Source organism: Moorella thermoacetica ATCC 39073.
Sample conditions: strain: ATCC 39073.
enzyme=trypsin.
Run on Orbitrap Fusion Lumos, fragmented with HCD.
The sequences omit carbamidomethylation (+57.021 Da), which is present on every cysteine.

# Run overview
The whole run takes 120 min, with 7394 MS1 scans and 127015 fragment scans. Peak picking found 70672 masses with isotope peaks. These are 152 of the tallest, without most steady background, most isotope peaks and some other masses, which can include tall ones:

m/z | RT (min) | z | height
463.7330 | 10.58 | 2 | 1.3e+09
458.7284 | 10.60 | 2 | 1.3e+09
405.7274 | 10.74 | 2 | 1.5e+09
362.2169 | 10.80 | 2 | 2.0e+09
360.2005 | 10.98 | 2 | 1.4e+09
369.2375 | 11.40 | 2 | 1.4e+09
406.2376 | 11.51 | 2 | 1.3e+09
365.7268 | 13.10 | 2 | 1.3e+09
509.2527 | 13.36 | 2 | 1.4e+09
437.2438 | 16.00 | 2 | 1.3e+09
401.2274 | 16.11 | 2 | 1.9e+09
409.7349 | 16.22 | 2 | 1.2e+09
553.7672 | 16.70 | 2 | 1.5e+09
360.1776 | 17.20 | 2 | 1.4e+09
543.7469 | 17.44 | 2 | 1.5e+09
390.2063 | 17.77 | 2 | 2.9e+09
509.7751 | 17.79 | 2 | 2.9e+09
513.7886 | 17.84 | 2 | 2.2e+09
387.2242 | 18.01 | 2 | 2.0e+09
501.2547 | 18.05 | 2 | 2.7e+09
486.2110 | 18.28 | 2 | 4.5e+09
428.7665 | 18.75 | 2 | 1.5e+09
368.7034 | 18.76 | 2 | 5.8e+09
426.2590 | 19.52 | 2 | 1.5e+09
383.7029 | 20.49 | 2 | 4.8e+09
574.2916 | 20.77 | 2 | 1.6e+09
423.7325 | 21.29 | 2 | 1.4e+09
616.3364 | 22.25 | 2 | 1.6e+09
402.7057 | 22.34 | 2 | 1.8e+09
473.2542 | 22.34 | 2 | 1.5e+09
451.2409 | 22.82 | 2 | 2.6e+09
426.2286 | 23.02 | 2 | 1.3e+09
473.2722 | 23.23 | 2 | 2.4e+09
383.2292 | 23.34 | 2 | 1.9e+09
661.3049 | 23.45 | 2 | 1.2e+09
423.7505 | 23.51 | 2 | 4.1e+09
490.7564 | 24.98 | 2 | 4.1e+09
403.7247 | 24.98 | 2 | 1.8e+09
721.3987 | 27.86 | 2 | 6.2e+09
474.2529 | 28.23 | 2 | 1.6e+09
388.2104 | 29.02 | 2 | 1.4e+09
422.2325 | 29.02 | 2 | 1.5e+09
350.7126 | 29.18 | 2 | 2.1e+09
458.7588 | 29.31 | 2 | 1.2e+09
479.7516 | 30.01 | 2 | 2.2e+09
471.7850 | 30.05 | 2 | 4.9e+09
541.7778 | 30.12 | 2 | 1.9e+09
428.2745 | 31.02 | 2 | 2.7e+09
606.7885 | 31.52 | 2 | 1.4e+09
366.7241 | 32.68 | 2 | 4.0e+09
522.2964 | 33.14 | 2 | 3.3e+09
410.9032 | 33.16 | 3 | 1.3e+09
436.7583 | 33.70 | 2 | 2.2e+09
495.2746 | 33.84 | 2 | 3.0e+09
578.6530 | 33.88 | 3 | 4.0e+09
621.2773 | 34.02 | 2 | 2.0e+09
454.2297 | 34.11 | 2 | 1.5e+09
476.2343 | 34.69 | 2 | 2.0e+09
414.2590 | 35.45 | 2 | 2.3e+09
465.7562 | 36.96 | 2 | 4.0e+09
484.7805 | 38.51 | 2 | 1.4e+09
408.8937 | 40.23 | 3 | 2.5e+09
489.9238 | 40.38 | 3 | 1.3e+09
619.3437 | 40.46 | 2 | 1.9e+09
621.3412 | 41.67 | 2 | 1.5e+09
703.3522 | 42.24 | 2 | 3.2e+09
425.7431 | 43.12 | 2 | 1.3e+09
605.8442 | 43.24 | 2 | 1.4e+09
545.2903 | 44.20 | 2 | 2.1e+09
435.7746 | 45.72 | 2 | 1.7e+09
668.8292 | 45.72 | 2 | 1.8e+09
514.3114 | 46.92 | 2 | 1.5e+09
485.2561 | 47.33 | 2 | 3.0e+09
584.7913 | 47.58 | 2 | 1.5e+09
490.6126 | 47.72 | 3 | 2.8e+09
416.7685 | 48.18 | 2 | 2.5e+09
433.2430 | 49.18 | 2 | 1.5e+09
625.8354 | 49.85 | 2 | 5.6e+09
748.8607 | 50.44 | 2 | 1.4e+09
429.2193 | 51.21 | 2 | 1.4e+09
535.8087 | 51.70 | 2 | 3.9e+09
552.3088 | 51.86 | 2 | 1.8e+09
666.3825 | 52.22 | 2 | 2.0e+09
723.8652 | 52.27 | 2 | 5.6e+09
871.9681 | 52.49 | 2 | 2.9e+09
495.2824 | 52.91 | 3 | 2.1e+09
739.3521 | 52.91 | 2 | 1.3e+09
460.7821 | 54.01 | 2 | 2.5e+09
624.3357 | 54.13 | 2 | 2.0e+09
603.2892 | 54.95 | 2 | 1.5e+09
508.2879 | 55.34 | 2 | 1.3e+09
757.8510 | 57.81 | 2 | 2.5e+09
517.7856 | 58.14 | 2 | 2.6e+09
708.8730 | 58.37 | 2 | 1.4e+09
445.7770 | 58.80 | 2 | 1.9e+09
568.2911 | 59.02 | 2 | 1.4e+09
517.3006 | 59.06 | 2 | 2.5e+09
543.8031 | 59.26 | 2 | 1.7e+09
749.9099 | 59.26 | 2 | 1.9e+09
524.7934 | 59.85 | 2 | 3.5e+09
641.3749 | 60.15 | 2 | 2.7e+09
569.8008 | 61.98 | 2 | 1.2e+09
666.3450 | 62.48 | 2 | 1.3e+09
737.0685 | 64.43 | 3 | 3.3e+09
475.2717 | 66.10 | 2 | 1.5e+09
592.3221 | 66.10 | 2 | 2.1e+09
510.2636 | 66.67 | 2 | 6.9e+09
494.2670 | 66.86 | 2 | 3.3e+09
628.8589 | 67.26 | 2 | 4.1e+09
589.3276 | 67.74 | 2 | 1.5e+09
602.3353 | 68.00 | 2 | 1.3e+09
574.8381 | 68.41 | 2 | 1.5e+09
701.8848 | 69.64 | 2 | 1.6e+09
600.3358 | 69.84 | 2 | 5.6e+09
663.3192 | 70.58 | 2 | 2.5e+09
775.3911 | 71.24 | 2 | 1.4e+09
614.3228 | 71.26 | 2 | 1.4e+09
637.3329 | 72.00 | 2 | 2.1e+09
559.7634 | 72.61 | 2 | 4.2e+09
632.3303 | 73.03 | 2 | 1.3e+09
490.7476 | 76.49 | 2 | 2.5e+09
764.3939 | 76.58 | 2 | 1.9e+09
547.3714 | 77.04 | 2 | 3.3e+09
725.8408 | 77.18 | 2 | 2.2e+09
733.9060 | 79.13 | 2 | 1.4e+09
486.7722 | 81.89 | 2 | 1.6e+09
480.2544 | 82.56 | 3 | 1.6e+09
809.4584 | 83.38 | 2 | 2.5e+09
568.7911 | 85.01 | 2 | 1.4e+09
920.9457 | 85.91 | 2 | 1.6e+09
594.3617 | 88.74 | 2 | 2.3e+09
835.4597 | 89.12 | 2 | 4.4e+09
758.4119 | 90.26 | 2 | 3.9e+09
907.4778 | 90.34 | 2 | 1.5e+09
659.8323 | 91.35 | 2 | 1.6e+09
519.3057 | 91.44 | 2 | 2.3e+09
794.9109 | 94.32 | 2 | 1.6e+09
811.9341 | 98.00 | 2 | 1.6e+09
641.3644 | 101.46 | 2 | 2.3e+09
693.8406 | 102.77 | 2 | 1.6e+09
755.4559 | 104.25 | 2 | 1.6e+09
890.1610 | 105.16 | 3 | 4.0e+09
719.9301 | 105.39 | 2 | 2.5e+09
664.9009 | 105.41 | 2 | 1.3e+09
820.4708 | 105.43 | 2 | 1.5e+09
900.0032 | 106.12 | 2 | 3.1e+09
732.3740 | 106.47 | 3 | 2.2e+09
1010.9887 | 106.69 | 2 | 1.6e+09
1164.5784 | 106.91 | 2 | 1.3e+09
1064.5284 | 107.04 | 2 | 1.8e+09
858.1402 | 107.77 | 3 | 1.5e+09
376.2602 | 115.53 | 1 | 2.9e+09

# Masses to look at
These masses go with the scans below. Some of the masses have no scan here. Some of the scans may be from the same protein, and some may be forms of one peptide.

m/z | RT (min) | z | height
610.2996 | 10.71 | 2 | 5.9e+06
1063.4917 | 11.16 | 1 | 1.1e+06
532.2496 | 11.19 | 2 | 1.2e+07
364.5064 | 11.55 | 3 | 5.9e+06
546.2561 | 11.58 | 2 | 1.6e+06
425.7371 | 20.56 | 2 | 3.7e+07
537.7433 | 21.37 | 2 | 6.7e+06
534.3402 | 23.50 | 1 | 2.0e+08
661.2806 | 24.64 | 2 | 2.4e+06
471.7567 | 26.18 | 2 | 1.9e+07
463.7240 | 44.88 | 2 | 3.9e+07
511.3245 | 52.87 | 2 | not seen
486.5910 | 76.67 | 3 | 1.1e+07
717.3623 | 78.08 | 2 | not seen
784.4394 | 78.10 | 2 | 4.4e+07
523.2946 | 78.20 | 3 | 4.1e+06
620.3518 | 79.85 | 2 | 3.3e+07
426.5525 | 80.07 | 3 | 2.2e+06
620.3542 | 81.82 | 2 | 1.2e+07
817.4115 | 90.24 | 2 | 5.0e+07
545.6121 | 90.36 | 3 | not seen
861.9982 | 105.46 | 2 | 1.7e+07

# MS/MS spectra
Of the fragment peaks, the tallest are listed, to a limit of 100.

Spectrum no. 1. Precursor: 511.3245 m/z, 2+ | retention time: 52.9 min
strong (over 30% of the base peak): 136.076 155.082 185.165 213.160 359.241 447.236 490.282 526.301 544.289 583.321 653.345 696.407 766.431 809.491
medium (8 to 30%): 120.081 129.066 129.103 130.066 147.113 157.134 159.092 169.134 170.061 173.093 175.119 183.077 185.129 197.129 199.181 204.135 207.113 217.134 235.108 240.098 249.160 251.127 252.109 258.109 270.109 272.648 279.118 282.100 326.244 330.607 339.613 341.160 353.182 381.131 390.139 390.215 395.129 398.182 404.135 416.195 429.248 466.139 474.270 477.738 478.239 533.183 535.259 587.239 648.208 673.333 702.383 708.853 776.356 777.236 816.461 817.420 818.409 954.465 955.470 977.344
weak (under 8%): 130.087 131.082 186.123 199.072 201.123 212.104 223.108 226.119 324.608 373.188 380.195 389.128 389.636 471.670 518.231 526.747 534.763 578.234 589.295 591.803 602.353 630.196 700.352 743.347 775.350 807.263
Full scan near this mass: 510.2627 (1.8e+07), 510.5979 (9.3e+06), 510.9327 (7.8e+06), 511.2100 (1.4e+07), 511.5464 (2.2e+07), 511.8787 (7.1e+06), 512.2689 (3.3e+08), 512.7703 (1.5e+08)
Best match: LVLLGPPGAGK [secure]
Source protein: Adenylate kinase (adk, Q2RFR8)
Fragment annotation: y1-H2O (129.103) | y1-NH3 (130.087) | y1 (147.113) | a2 (185.165) | y2-H2O (186.123) | y2 (204.135) | b2 (213.160) | b3 (326.244) | y5 (429.248) | y6 (526.301) | y7 (583.321) | y8 (696.407) | y9 (809.491)
Likely co-fragmented peptide: IAYINHDIDDAIR, 3+, precursor 510.26. Ions: y1 (175.119) | b2 (185.129) | y3 (359.241) | y4 (474.270) | y5 (589.295) | y6 (702.383) | y8 (954.465)

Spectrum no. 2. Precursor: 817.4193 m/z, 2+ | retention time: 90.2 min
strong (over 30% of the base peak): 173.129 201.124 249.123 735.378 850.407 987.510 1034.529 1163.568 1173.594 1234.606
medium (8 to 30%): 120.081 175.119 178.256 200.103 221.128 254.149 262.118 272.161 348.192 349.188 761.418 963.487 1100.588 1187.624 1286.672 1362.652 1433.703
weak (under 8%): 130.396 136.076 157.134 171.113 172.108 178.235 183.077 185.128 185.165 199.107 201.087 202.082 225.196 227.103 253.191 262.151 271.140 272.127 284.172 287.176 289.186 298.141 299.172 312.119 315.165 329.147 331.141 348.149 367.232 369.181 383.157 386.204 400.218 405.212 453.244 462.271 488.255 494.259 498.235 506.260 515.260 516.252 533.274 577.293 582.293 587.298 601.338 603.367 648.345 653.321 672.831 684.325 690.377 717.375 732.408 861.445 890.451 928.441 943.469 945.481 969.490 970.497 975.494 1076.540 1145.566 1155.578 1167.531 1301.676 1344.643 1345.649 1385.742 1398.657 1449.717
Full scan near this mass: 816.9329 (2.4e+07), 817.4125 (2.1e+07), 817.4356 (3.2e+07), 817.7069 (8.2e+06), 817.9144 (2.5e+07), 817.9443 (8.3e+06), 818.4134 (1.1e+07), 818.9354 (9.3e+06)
Best match: TVAQAEALDSWLSSR [probable]
Source protein: Adenylate kinase (adk, Q2RFR8)
Fragment annotation: VA internal (171.113) | AQ-CO internal (172.108) | a2 (173.129) | y1 (175.119) | AE-H2O internal (183.077) | AQ internal (200.103) | AE internal (201.087) | b2 (201.124) | b3-H2O (254.149) | y2 (262.151) | AQA internal (271.140) | b3 (272.161) | VAQ internal (299.172) | QAE internal (329.147) | y3 (349.188) | b4 (400.218) | b5-H2O (453.244) | y4 (462.271) | y10²⁺ (582.293) | y5 (648.345) | b7-H2O (653.321) | y12-H2O²⁺ (672.831) | y6-H2O (717.375) | y6 (735.378) | y7 (850.407) | y8-H2O (945.481) | y8 (963.487) | y9 (1034.529) | y10-H2O (1145.566) | y10 (1163.568) | y11 (1234.606) | y12-H2O (1344.643) | y12-NH3 (1345.649) | y12 (1362.652) | y13 (1433.703)
Likely co-fragmented peptide: ALFNSLPEALATTER, 2+, precursor 816.93. Ions: b2 (185.128) | y3 (405.212) | y4 (506.260) | b5 (533.274) | y5 (577.293) | y6 (690.377) | y7 (761.418) | y9 (987.510) | y10 (1100.588) | y11 (1187.624) | y12 (1301.676)

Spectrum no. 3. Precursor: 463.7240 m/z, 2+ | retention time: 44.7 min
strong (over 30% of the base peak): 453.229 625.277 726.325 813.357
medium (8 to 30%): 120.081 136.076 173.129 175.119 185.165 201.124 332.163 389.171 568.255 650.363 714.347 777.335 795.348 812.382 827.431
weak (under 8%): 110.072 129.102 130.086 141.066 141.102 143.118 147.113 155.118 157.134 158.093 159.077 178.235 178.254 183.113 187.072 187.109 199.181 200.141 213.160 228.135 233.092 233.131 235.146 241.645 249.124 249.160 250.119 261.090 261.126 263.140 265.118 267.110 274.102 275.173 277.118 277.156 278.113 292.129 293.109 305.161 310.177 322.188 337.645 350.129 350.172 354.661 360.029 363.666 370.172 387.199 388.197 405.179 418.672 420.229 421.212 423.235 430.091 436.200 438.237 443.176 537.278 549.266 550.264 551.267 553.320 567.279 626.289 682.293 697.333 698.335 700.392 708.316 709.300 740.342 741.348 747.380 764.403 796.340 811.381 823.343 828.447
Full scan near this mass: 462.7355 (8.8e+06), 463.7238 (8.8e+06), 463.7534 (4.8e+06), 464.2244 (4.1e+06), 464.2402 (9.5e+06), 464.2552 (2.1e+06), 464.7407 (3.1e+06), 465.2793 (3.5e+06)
Best match: ISTGDMFR [secure]
Source protein: Adenylate kinase (adk, Q2RFR8)
Fragment annotation: imm. F (120.081) | TG-H2O internal (141.066) | y1-NH3 (158.093) | TG internal (159.077) | a2 (173.129) | y1 (175.119) | b2-H2O (183.113) | b2 (201.124) | TGD internal (274.102) | y2-NH3 (305.161) | y2 (322.188) | y6-H2O²⁺ (354.661) | y6²⁺ (363.666) | y3-NH3 (436.200) | y3 (453.229) | y4 (568.255) | y5 (625.277) | y6-H2O (708.316) | y6-NH3 (709.300) | y6 (726.325) | y7-H2O (795.348) | y7 (813.357)

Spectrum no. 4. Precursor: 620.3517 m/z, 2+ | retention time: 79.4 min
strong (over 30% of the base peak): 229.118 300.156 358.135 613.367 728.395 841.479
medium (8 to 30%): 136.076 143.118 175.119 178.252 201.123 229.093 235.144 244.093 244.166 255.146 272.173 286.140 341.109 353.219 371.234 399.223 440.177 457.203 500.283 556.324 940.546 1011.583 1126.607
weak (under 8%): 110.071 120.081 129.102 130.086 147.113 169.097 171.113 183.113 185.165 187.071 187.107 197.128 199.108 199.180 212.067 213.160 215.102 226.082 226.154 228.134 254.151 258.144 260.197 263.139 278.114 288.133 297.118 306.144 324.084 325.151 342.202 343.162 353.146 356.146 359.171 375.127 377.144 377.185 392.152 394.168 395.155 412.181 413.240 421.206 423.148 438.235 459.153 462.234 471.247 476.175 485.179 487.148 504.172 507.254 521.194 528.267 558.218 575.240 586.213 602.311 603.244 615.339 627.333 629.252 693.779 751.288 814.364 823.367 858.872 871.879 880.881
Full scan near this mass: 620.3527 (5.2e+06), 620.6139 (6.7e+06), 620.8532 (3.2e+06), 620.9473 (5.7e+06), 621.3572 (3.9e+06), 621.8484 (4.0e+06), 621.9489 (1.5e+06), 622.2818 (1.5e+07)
Best match: LDAVIDIEVPR [secure]
Source protein: Adenylate kinase (adk, Q2RFR8)
Fragment annotation: AV-CO internal (143.118) | AV internal (171.113) | y1 (175.119) | VI-CO internal (185.165) | DA internal (187.071) | VP internal (197.128) | a2 (201.123) | VI internal (213.160) | b2 (229.118) | y2-NH3 (255.146) | y2 (272.173) | DAV internal (286.140) | b3 (300.156) | IDI internal (342.202) | b4 (399.223) | IDIE internal (471.247) | y4 (500.283) | y5 (613.367) | b6 (627.333) | y6 (728.395) | y7 (841.479) | y8 (940.546) | y9 (1011.583) | y10 (1126.607)

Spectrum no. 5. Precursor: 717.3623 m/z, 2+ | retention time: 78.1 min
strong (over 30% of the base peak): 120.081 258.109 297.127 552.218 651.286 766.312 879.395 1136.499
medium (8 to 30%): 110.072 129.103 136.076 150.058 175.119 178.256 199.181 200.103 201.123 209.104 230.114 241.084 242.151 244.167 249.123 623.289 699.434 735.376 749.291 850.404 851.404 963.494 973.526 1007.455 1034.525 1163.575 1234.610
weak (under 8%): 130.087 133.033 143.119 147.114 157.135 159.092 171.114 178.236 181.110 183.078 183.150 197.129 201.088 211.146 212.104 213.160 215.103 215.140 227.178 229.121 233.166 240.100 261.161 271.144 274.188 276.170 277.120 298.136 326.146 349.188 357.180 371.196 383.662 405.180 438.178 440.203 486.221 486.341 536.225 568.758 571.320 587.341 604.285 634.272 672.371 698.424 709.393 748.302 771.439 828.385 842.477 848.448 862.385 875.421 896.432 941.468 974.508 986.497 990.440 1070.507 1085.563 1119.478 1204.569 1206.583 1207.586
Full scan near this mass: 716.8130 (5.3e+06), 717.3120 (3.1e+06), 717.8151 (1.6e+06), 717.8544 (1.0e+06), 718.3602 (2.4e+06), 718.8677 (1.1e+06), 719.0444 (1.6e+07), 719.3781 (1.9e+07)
Compared with scan 2, the neutral mass is about 200.11 Da lighter. The peaks in common include that scan's y1, y3, y6, y7, y8, y9, y10 and y11. Shifted by that mass: scan 2's b4 to 200.103 (b2 here).
Best match: AQAEALDSWLSSR [probable]
Source protein: Adenylate kinase (adk, Q2RFR8)
Fragment annotation: imm. W (159.092) | y1 (175.119) | b2-NH3 (183.078) | b2 (200.103) | b3 (271.144) | y3 (349.188) | y6 (735.376) | y7 (850.404) | y7 iso1 (851.404) | y8 (963.494) | y9 (1034.525) | y10 (1163.575) | y11 (1234.610)

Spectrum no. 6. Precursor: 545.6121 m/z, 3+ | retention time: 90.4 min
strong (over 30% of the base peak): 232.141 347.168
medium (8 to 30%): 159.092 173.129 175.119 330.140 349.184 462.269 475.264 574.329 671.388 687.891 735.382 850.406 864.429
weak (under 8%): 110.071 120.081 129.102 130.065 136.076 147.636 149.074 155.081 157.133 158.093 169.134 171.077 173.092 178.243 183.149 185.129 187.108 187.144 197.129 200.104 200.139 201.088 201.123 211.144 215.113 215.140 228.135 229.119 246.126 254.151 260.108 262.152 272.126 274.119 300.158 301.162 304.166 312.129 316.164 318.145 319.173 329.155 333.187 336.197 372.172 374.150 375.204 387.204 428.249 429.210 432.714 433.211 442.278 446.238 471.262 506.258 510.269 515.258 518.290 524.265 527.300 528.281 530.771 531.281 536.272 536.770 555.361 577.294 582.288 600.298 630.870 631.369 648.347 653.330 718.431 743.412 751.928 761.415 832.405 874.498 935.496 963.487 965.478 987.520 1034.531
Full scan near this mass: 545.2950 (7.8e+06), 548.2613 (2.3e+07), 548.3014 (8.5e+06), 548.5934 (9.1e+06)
Best match: TVAQAEALDSWLSSR via the M+1 peak [secure]
Source protein: Adenylate kinase (adk, Q2RFR8)
Fragment annotation: y1-NH3 (158.093) | imm. W (159.092) | a2 (173.129) | y1 (175.119) | b2 (201.123) | b3-H2O (254.151) | y2 (262.152) | AEA internal (272.126) | ALD internal (300.158) | y5-NH3²⁺ (316.164) | y3 (349.184) | SWL internal (387.204) | y4 (462.269) | b5 (471.262) | y10²⁺ (582.288) | b6 (600.298) | y5 (648.347) | b7-H2O (653.330) | y6 (735.382) | y7-H2O (832.405) | y7 (850.406) | y8 (963.487) | y9 (1034.531)

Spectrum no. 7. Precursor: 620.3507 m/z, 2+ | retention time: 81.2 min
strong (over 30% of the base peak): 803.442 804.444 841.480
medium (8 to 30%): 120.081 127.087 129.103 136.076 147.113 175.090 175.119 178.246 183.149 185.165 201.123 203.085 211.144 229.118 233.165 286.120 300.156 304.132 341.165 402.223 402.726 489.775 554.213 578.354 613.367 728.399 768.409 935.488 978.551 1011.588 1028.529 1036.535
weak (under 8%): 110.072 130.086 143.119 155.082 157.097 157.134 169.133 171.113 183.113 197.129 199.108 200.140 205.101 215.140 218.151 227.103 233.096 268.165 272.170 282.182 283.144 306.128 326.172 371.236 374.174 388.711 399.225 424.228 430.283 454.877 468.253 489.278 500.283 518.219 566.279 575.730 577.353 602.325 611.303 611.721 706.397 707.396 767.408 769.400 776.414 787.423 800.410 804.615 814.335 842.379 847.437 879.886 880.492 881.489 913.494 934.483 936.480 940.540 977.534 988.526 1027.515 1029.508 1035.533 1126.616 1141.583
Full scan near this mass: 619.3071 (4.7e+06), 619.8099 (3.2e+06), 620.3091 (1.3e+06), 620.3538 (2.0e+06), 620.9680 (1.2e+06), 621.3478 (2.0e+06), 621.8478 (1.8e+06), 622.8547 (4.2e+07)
The same precursor as scan 4, but 2 min later. Shared peaks include scan 4's y2, y4, y5, y6, y7, y8, y9 and y10.
Best match: LDAVIDIEVPR [secure]
Source protein: Adenylate kinase (adk, Q2RFR8)
Fragment annotation: y1 (175.119) | a2 (201.123) | b2 (229.118) | y2 (272.170) | b3 (300.156) | y3 (371.236) | b4 (399.225) | y4 (500.283) | y5 (613.367) | y6 (728.399) | y7 (841.480) | y8 (940.540) | y9 (1011.588) | y10 (1126.616)
Likely co-fragmented peptide: AMTMPEFLAAR, 2+, precursor 619.31. Ions: b2 (203.085) | b3 (304.132) | y7 (803.442) | y8 (934.483) | y9 (1035.533)

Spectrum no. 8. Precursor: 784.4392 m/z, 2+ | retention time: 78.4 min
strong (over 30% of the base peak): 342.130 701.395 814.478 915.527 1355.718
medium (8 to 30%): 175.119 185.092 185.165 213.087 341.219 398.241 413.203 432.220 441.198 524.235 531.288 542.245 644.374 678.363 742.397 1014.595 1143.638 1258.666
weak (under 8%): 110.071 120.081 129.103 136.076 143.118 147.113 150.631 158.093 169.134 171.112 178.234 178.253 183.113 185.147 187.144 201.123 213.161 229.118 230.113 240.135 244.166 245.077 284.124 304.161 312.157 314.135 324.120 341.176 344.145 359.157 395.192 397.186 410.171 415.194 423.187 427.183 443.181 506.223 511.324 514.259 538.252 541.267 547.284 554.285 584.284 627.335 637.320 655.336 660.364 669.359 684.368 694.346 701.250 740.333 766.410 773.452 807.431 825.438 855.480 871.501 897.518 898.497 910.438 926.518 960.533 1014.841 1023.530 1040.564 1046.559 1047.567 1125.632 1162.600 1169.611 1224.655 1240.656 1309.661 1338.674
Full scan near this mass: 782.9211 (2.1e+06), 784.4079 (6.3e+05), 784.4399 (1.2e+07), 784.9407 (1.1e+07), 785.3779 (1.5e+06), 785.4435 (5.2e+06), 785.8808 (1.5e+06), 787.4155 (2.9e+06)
Best match: LVPDEVTIGLVQER [secure]
Source protein: Adenylate kinase (adk, Q2RFR8)
Fragment annotation: IG-CO internal (143.118) | y1-NH3 (158.093) | IG internal (171.112) | y1 (175.119) | VT-H2O internal (183.113) | PD-CO internal (185.092) | a2 (185.165) | VT internal (201.123) | PD internal (213.087) | b2 (213.161) | EV internal (229.118) | DE internal (245.077) | y2 (304.161) | VPD internal (312.157) | PDE-H2O internal (324.120) | LVQ internal (341.219) | PDE internal (342.130) | DEV internal (344.145) | GLVQ internal (398.241) | y3-NH3 (415.194) | y3 (432.220) | VPDE internal (441.198) | y4-NH3 (514.259) | y4 (531.288) | PDEVT internal (542.245) | b5 (554.285) | y5 (644.374) | y12-H2O²⁺ (669.359) | y12²⁺ (678.363) | y6-NH3 (684.368) | y6 (701.395) | y7 (814.478) | y8-H2O (897.518) | y8-NH3 (898.497) | y8 (915.527) | y9 (1014.595) | y10-H2O (1125.632) | y10 (1143.638) | y11-H2O (1240.656) | y11 (1258.666) | y12 (1355.718)

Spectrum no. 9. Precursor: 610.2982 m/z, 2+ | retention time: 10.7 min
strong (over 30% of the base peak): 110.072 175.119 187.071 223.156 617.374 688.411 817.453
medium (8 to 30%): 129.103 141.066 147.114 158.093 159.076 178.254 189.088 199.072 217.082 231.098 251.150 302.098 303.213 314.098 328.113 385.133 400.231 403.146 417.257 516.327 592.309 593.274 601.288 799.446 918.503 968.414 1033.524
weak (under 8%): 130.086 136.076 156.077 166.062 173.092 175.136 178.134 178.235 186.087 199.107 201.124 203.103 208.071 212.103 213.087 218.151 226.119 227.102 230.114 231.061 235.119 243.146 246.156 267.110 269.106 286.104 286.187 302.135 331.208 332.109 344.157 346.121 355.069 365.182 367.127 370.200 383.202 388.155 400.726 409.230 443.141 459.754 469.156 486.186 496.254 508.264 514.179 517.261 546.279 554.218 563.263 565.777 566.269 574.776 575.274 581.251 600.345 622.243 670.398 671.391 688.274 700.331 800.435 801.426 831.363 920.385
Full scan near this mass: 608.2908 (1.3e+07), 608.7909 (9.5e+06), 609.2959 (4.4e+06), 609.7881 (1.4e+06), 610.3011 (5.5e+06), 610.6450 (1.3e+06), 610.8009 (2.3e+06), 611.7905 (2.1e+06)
Best match: ADDTEATVNKR [secure]
Source protein: Adenylate kinase (adk, Q2RFR8)
Fragment annotation: y1-NH3 (158.093) | a2 (159.076) | AT internal (173.092) | y1 (175.119) | b2 (187.071) | DT-CO internal (189.088) | DT-H2O internal (199.072) | TV internal (201.124) | TE-CO internal (203.103) | TE-H2O internal (213.087) | DT internal (217.082) | DD internal (231.061) | TE internal (231.098) | NK internal (243.146) | y2-NH3 (286.187) | b3 (302.098) | TEA internal (302.135) | y2 (303.213) | DDT-H2O internal (314.098) | DDT internal (332.109) | b4-H2O (385.133) | y3-NH3 (400.231) | b4 (403.146) | y7²⁺ (409.230) | y3 (417.257) | y8²⁺ (459.754) | y9-H2O²⁺ (508.264) | b5-H2O (514.179) | y4 (516.327) | y10-H2O²⁺ (565.777) | y10-NH3²⁺ (566.269) | y10²⁺ (574.776) | y5-NH3 (600.345) | y5 (617.374) | y6-H2O (670.398) | y6 (688.411) | y7-H2O (799.446) | y7 (817.453) | y8 (918.503) | y9 (1033.524)

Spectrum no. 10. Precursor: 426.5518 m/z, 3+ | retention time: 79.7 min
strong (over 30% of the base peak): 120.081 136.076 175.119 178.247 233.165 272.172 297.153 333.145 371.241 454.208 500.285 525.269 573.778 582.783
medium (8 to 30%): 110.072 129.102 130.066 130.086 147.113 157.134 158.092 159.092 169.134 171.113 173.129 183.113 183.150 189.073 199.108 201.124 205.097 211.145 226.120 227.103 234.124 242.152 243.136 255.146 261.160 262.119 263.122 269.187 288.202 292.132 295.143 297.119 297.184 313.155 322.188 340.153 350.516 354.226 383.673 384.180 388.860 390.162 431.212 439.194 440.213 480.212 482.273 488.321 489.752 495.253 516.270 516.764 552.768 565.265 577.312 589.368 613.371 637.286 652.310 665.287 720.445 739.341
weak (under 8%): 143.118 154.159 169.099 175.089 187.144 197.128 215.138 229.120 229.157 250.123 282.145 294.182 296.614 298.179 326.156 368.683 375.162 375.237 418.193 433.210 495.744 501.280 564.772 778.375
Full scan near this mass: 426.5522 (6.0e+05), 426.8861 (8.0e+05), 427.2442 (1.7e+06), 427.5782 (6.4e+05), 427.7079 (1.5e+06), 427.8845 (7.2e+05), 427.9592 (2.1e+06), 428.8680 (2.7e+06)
Against scan 4, the neutral mass is about 37.94 Da heavier. Recurring here: that scan's b2, y1, y2, y4 and y5. Shifted by that mass: that scan's b6 to 665.287.
Best match: LDAVIDIEVPR with a calcium ion in place of two protons (+37.947 Da); the site is not settled [probable]
Source protein: Adenylate kinase (adk, Q2RFR8)
Fragment annotation: y1-NH3 (158.092) | y1 (175.119) | a2 (201.124) | b2 (229.120) | y2-NH3 (255.146) | y2 (272.172) | b3-H2O (282.145) | y5-H2O²⁺ (298.179) | y9³⁺ (350.516) | y3 (371.241) | y6-NH3²⁺ (375.162) | y6²⁺ (383.673) | y10³⁺ (388.860) | y7-H2O²⁺ (431.212) | y7²⁺ (440.213) | y4-H2O (482.273) | y8²⁺ (489.752) | y4 (500.285) | y9-H2O²⁺ (516.270) | y9-NH3²⁺ (516.764) | y9²⁺ (525.269) | y10-H2O²⁺ (573.778) | y10²⁺ (582.783) | y5 (613.371) | a6 (637.286) | b6 (665.287) | b7 (778.375)

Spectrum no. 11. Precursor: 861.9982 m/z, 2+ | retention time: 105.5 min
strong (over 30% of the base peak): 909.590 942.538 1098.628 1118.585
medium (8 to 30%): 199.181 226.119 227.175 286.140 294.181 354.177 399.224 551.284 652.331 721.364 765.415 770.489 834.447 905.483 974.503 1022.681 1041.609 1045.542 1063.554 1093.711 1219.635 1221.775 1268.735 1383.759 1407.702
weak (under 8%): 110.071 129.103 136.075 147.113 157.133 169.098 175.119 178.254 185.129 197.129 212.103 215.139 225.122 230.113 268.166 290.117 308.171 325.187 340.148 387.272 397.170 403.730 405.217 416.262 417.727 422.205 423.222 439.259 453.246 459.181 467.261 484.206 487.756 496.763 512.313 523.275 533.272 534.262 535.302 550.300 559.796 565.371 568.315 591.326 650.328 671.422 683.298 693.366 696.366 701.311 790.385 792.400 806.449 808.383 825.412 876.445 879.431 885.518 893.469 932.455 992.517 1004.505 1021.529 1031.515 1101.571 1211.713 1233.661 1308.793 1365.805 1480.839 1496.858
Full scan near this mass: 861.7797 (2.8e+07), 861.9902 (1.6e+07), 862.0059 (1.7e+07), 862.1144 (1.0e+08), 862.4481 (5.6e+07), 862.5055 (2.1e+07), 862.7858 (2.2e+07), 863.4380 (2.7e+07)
Best match: EIDGSQAIPAVILAIGR [probable]
Source protein: Adenylate kinase (adk, Q2RFR8)
Fragment annotation: y1 (175.119) | a2 (215.139) | b2-H2O (225.122) | PAV internal (268.166) | IDG internal (286.140) | b3-H2O (340.148) | b4-H2O (397.170) | y4 (416.262) | b5-H2O (484.206) | y5-NH3 (512.313) | PAVILA internal (565.371) | b7-H2O (683.298) | b7 (701.311) | y9 (909.590) | y10 (1022.681) | b11-H2O (1063.554) | y11 (1093.711) | y12 (1221.775) | y13 (1308.793) | y14 (1365.805) | y15 (1480.839)
Likely co-fragmented peptide: GLHNLDAIASALGMTPQQLTQEFK, 3+, precursor 861.78. Ions: y1 (147.113) | y2 (294.181) | b3 (308.171) | y3 (423.222) | b5 (535.302) | y4 (551.284) | b6 (650.328) | y5 (652.331) | b7 (721.364) | y6 (765.415) | b8 (834.447) | y7 (893.469) | b9 (905.483) | b10 (992.517) | y8 (1021.529) | y9 (1118.585) | y10 (1219.635) | b13 (1233.661) | y12 (1407.702)

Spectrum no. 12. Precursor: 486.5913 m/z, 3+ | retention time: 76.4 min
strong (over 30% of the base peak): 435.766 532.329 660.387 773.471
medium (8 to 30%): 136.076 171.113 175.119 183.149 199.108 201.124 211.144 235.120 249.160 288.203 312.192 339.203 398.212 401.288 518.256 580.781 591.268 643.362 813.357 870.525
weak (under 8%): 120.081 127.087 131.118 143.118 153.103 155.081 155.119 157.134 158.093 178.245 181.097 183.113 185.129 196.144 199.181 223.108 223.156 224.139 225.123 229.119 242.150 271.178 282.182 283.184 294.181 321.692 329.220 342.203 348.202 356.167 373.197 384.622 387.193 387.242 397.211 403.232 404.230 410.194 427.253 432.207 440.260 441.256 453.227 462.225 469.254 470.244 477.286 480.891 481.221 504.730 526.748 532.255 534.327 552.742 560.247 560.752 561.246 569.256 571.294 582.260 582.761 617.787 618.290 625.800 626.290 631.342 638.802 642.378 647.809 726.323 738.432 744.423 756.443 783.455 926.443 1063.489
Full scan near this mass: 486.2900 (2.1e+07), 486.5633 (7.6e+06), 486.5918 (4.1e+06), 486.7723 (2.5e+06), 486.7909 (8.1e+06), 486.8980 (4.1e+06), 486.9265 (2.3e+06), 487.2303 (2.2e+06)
Against scan 3, this peptide measures about 531.32 Da heavier. Recurring here: that scan's y1, y3, y6 and y7.
Best match: LAIPHISTGDMFR [probable]
Source protein: Adenylate kinase (adk, Q2RFR8)
Fragment annotation: imm. F (120.081) | a2 (157.134) | y1-NH3 (158.093) | y1 (175.119) | b2 (185.129) | y3 (453.227) | y9²⁺ (532.255) | b5 (532.329) | y10²⁺ (580.781) | y6 (726.323) | y7 (813.357) | y8 (926.443) | y9 (1063.489)
Likely co-fragmented peptide: TPLQMLLR, 2+, precursor 486.29. Ions: b2 (199.108) | y2 (288.203) | b3 (312.192) | y3 (401.288) | b5 (571.294) | y5 (660.387) | y6 (773.471) | y7 (870.525)

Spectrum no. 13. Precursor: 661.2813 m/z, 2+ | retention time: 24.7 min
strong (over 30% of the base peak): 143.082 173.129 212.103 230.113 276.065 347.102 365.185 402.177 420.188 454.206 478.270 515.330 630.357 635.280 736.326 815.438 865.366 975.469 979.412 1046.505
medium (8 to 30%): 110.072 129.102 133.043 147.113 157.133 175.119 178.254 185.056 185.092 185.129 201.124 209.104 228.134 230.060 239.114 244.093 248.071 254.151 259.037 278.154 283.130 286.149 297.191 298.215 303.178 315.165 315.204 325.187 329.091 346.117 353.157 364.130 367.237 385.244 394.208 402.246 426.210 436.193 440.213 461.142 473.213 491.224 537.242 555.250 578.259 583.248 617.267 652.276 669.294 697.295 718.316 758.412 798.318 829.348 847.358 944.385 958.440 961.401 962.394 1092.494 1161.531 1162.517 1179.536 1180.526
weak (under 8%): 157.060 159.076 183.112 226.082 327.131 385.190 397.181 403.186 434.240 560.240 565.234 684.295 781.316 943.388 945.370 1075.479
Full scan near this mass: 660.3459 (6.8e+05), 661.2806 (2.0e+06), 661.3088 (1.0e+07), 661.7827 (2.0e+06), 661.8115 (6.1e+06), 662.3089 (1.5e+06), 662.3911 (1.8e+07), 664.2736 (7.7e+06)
Best match: CDACGQDLVQR [probable]
Source protein: Adenylate kinase (adk, Q2RFR8)
Fragment annotation: a1 (133.043) | y1 (175.119) | a2 (248.071) | b2 (276.065) | y2-NH3 (286.149) | y2 (303.178) | b3-H2O (329.091) | CGQ internal (346.117) | b3 (347.102) | y3 (402.246) | CGQD internal (461.142) | y4 (515.330) | y5 (630.357) | parent-H2O²⁺ (652.276) | y6 (758.412) | y7 (815.438) | y8-NH3 (958.440) | y8 (975.469) | y9 (1046.505) | y10 (1161.531)
Likely co-fragmented peptide: AASLNETGSAHTY, 2+, precursor 661.30. Ions: b2 (143.082) | b3 (230.113) | y2 (283.130) | y3 (420.188) | y4 (491.224) | y5 (578.259) | y6 (635.280) | y7 (736.326) | y8 (865.366) | y9 (979.412) | y10 (1092.494)

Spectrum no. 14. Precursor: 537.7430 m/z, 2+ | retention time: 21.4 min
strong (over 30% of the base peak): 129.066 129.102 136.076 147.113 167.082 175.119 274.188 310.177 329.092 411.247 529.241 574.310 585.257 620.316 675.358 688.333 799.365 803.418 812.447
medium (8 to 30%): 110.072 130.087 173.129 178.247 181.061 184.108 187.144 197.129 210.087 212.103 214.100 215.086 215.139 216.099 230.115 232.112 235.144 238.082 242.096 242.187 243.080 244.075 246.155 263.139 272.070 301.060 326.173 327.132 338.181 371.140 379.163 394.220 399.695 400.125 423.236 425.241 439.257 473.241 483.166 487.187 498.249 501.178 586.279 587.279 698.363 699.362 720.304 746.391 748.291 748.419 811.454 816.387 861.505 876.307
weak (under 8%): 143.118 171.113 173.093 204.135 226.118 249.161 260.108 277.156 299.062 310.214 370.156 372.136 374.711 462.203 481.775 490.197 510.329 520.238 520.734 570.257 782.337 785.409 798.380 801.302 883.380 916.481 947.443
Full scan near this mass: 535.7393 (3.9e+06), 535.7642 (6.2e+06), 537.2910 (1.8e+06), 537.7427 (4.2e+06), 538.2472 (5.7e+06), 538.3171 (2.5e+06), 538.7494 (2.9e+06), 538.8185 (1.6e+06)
Best match: [-17.0265]-QCGATYHVR [secure]
Source protein: Adenylate kinase (adk, Q2RFR8)
Fragment annotation: imm. H (110.072) | imm. Y (136.076) | y1 (175.119) | GAT-H2O internal (212.103) | GAT internal (230.115) | a2 (244.075) | b2 (272.070) | y2 (274.188) | b3 (329.092) | y5²⁺ (338.181) | a4 (372.136) | y3-NH3 (394.220) | b4 (400.125) | y3 (411.247) | b5-H2O (483.166) | b5 (501.178) | y4 (574.310) | y5 (675.358) | y6 (746.391) | y7-H2O (785.409) | b7 (801.302) | y7 (803.418)
Likely co-fragmented peptide: QMQTNYYK, 2+, precursor 538.25. Ions: y1 (147.113) | b2 (260.108) | y2 (310.177) | y3 (473.241) | y4 (587.279) | y5 (688.333) | y6 (816.387)

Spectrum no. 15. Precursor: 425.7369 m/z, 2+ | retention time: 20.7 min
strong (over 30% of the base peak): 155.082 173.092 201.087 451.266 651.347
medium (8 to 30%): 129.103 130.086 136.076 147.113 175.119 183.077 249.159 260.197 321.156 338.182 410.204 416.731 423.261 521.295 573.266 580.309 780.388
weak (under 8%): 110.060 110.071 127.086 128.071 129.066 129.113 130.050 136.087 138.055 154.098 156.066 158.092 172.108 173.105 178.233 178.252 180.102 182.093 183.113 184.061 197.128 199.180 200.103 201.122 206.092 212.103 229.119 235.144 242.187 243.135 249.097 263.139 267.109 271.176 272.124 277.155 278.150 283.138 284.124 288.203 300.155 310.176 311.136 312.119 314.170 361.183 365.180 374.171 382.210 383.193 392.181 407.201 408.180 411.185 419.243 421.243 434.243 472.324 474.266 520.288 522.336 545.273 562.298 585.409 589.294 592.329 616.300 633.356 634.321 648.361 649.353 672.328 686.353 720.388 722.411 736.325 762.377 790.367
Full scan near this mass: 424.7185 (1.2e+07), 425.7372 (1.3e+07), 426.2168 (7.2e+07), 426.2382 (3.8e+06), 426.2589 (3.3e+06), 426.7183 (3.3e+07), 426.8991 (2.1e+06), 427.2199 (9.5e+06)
Best match: QAEVYIK [secure]
Source protein: Adenylate kinase (adk, Q2RFR8)
Fragment annotation: y1-H2O (129.103) | y1-NH3 (130.086) | imm. Y (136.076) | y1 (147.113) | a2 (172.108) | b2-H2O (182.093) | b2-NH3 (183.077) | b2 (200.103) | y2-H2O (242.187) | y2 (260.197) | AEV internal (300.155) | b3-H2O (311.136) | b3-NH3 (312.119) | EVY-H2O internal (374.171) | EVY internal (392.181) | b4-H2O (410.204) | b4-NH3 (411.185) | parent-H2O²⁺ (416.731) | y3 (423.261) | b5-H2O (573.266) | y5-H2O (633.356) | b6-H2O (686.353) | y6 (722.411)
Likely co-fragmented peptide: AEAELYR, 2+, precursor 426.22. Ions: y1 (175.119) | b2 (201.087) | b3 (272.124) | y2 (338.182) | y3 (451.266) | y4 (580.309) | y5 (651.347) | y6 (780.388)

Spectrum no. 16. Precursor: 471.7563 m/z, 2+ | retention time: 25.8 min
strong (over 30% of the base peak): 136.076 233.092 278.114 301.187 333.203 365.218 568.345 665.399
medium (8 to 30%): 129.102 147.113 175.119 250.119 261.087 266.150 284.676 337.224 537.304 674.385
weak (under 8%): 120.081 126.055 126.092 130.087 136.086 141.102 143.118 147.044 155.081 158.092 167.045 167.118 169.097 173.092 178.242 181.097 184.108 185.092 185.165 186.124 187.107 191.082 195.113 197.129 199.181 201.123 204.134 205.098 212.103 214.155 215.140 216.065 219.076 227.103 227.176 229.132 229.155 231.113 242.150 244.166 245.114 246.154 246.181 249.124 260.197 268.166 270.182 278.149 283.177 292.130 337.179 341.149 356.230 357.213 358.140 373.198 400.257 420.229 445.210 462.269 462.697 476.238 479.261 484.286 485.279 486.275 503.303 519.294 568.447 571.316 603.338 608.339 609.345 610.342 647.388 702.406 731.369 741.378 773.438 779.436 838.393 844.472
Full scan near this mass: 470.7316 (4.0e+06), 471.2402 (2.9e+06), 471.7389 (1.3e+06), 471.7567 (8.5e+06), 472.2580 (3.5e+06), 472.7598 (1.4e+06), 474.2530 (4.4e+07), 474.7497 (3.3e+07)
Best match: YNPPAVPGK [secure]
Source protein: Adenylate kinase (adk, Q2RFR8)
Fragment annotation: y1-H2O (129.102) | y1-NH3 (130.087) | imm. Y (136.076) | PA-CO internal (141.102) | y1 (147.113) | PG internal (155.081) | PP-CO internal (167.118) | PA internal (169.097) | NP-CO internal (184.108) | y2-H2O (186.124) | y2-NH3 (187.107) | PP internal (195.113) | VP internal (197.129) | y2 (204.134) | NP internal (212.103) | a2 (250.119) | b2-NH3 (261.087) | PPA internal (266.150) | PAV internal (268.166) | b2 (278.114) | y3-H2O (283.177) | y6²⁺ (284.676) | y3 (301.187) | y7²⁺ (333.203) | b3-NH3 (358.140) | PPAV internal (365.218) | y4 (400.257) | PPAVP internal (462.269) | PPAVPG internal (519.294) | y6 (568.345) | y7 (665.399) | y8 (779.436)

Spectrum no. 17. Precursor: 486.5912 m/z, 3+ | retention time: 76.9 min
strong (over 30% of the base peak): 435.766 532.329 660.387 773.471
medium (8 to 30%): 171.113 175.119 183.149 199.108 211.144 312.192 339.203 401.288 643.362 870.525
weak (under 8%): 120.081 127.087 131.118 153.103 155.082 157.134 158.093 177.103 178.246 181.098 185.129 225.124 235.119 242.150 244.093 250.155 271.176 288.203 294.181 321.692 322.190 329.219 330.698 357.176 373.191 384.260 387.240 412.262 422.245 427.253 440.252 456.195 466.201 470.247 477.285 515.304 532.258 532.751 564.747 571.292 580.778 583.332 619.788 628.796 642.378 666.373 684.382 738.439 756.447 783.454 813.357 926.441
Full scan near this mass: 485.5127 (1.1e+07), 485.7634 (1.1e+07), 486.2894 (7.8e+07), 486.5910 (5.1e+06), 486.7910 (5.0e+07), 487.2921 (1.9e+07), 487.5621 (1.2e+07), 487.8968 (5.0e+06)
The same precursor as scan 12. Recurring here: that scan's b2, b5, y1, y7, y8, y9²⁺ and y10²⁺.
Best match: LAIPHISTGDMFR [probable]
Source protein: Adenylate kinase (adk, Q2RFR8)
Fragment annotation: imm. F (120.081) | a2 (157.134) | y1-NH3 (158.093) | y1 (175.119) | b2 (185.129) | y2 (322.190) | y9²⁺ (532.258) | b5 (532.329) | y10²⁺ (580.778) | y7 (813.357) | y8 (926.441)
Likely co-fragmented peptide: TPLQMLLR, 2+, precursor 486.29. Ions: b2 (199.108) | y2 (288.203) | b3 (312.192) | y3 (401.288) | b4 (440.252) | b5 (571.292) | y5 (660.387) | y6 (773.471) | y7 (870.525)

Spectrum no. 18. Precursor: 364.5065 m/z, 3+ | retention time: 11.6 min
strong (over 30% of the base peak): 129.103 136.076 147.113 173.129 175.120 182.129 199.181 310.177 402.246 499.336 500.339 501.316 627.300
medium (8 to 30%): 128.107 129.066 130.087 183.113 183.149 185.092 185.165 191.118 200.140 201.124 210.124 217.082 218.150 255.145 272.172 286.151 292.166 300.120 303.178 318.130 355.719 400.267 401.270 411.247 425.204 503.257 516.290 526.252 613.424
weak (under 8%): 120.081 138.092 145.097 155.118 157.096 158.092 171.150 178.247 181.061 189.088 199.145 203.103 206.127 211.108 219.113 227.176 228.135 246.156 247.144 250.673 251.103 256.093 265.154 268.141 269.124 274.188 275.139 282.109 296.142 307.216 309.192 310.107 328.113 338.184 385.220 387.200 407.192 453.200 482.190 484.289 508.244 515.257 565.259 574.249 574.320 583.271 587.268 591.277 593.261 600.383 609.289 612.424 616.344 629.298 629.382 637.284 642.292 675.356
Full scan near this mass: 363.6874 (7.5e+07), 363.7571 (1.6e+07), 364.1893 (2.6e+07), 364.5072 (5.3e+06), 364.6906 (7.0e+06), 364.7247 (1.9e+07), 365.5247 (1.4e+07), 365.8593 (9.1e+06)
Relative to scan 14, this peptide measures about 17.03 Da heavier. Recurring here: scan 14's y1, y2, y3, y4, y5 and y5²⁺.
Best match: QCGATYHVR [probable]
Source protein: Adenylate kinase (adk, Q2RFR8)
Fragment annotation: imm. Y (136.076) | y1-NH3 (158.092) | y1 (175.120) | y3²⁺ (206.127) | y2 (274.188) | b3-H2O (328.113) | y5²⁺ (338.184) | y3 (411.247) | y4 (574.320) | y5 (675.356)

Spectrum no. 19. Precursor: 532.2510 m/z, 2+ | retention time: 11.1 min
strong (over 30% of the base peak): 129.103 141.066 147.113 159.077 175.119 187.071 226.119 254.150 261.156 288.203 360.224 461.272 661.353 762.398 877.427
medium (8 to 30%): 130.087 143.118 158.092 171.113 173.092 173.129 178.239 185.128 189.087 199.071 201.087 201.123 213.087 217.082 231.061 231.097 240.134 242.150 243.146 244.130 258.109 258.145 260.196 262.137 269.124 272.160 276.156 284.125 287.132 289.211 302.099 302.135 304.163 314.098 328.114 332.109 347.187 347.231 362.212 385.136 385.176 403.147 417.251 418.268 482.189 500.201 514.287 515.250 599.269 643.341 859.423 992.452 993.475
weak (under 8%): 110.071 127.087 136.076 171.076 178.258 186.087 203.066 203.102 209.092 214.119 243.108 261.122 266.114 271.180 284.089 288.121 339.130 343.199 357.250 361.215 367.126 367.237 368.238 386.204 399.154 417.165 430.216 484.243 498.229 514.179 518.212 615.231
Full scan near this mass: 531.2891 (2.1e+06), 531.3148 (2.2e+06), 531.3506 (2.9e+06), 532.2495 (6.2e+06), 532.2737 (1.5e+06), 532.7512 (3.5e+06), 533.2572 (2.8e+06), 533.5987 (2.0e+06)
Against scan 9, the neutral mass is about 156.09 Da lighter. Recurring here: that scan's b2, b3 and b4. Shifted by that mass: scan 9's y2 to 147.113 (y1 here), y3 to 261.156 (y2 here), y4 to 360.224 (y3 here), y5 to 461.272 (y4 here), y7 to 661.353 (y6 here).
Best match: ADDTEATVNK [secure]
Source protein: Adenylate kinase (adk, Q2RFR8)
Fragment annotation: y1-H2O (129.103) | y1-NH3 (130.087) | y1 (147.113) | a2 (159.077) | b2 (187.071) | y2-H2O (243.146) | y2-NH3 (244.130) | ATV-H2O internal (254.150) | y5-NH3²⁺ (258.145) | y2 (261.156) | ATV internal (272.160) | b3-H2O (284.089) | TEA-H2O internal (284.125) | b3 (302.099) | TEA internal (302.135) | DDT-H2O internal (314.098) | DDT internal (332.109) | y3-NH3 (343.199) | y3 (360.224) | b4-H2O (385.136) | ATVN internal (386.204) | b4 (403.147) | DTEA internal (417.165) | y8-H2O²⁺ (430.216) | y4 (461.272) | b5-H2O (514.179) | y6-H2O (643.341) | y6 (661.353) | y7 (762.398) | y8-H2O (859.423) | y8 (877.427) | y9 (992.452)

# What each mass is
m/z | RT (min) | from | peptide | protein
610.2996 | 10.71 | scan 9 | ADDTEATVNKR | adk
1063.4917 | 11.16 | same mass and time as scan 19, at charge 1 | ADDTEATVNK | adk
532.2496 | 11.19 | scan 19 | ADDTEATVNK | adk
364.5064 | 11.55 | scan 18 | QCGATYHVR | adk
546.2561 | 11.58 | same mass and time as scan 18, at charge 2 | QCGATYHVR | adk
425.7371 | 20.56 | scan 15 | QAEVYIK | adk
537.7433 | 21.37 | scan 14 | [-17.0265]-QCGATYHVR | adk
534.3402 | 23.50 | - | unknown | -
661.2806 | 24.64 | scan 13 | CDACGQDLVQR | adk
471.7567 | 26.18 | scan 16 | YNPPAVPGK | adk
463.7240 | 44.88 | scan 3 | ISTGDMFR | adk
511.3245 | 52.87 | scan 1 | LVLLGPPGAGK | adk
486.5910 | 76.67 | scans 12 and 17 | LAIPHISTGDMFR | adk
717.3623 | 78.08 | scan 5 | AQAEALDSWLSSR | adk
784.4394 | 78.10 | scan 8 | LVPDEVTIGLVQER | adk
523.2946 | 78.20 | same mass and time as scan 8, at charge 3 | LVPDEVTIGLVQER | adk
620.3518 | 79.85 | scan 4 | LDAVIDIEVPR | adk
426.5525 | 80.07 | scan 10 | LDAVIDIEVPR plus a calcium ion in place of two protons (+37.947 Da), site not determined | adk
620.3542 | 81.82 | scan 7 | LDAVIDIEVPR | adk
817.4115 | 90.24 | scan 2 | TVAQAEALDSWLSSR | adk
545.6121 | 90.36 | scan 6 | TVAQAEALDSWLSSR via the M+1 peak | adk
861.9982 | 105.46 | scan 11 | EIDGSQAIPAVILAIGR | adk

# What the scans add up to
- Scans 1, 2, 3, 4, 5, 6, 7, 8, 9, 10, 11, 12, 13, 14, 15, 16, 17, 18 and 19: 14 peptides of Adenylate kinase (adk, Q2RFR8). These scans cover residues 3-13, 24-36, 48-54, 58-71, 89-103, 107-117, 132-171 and 194-210 of its 217 residues.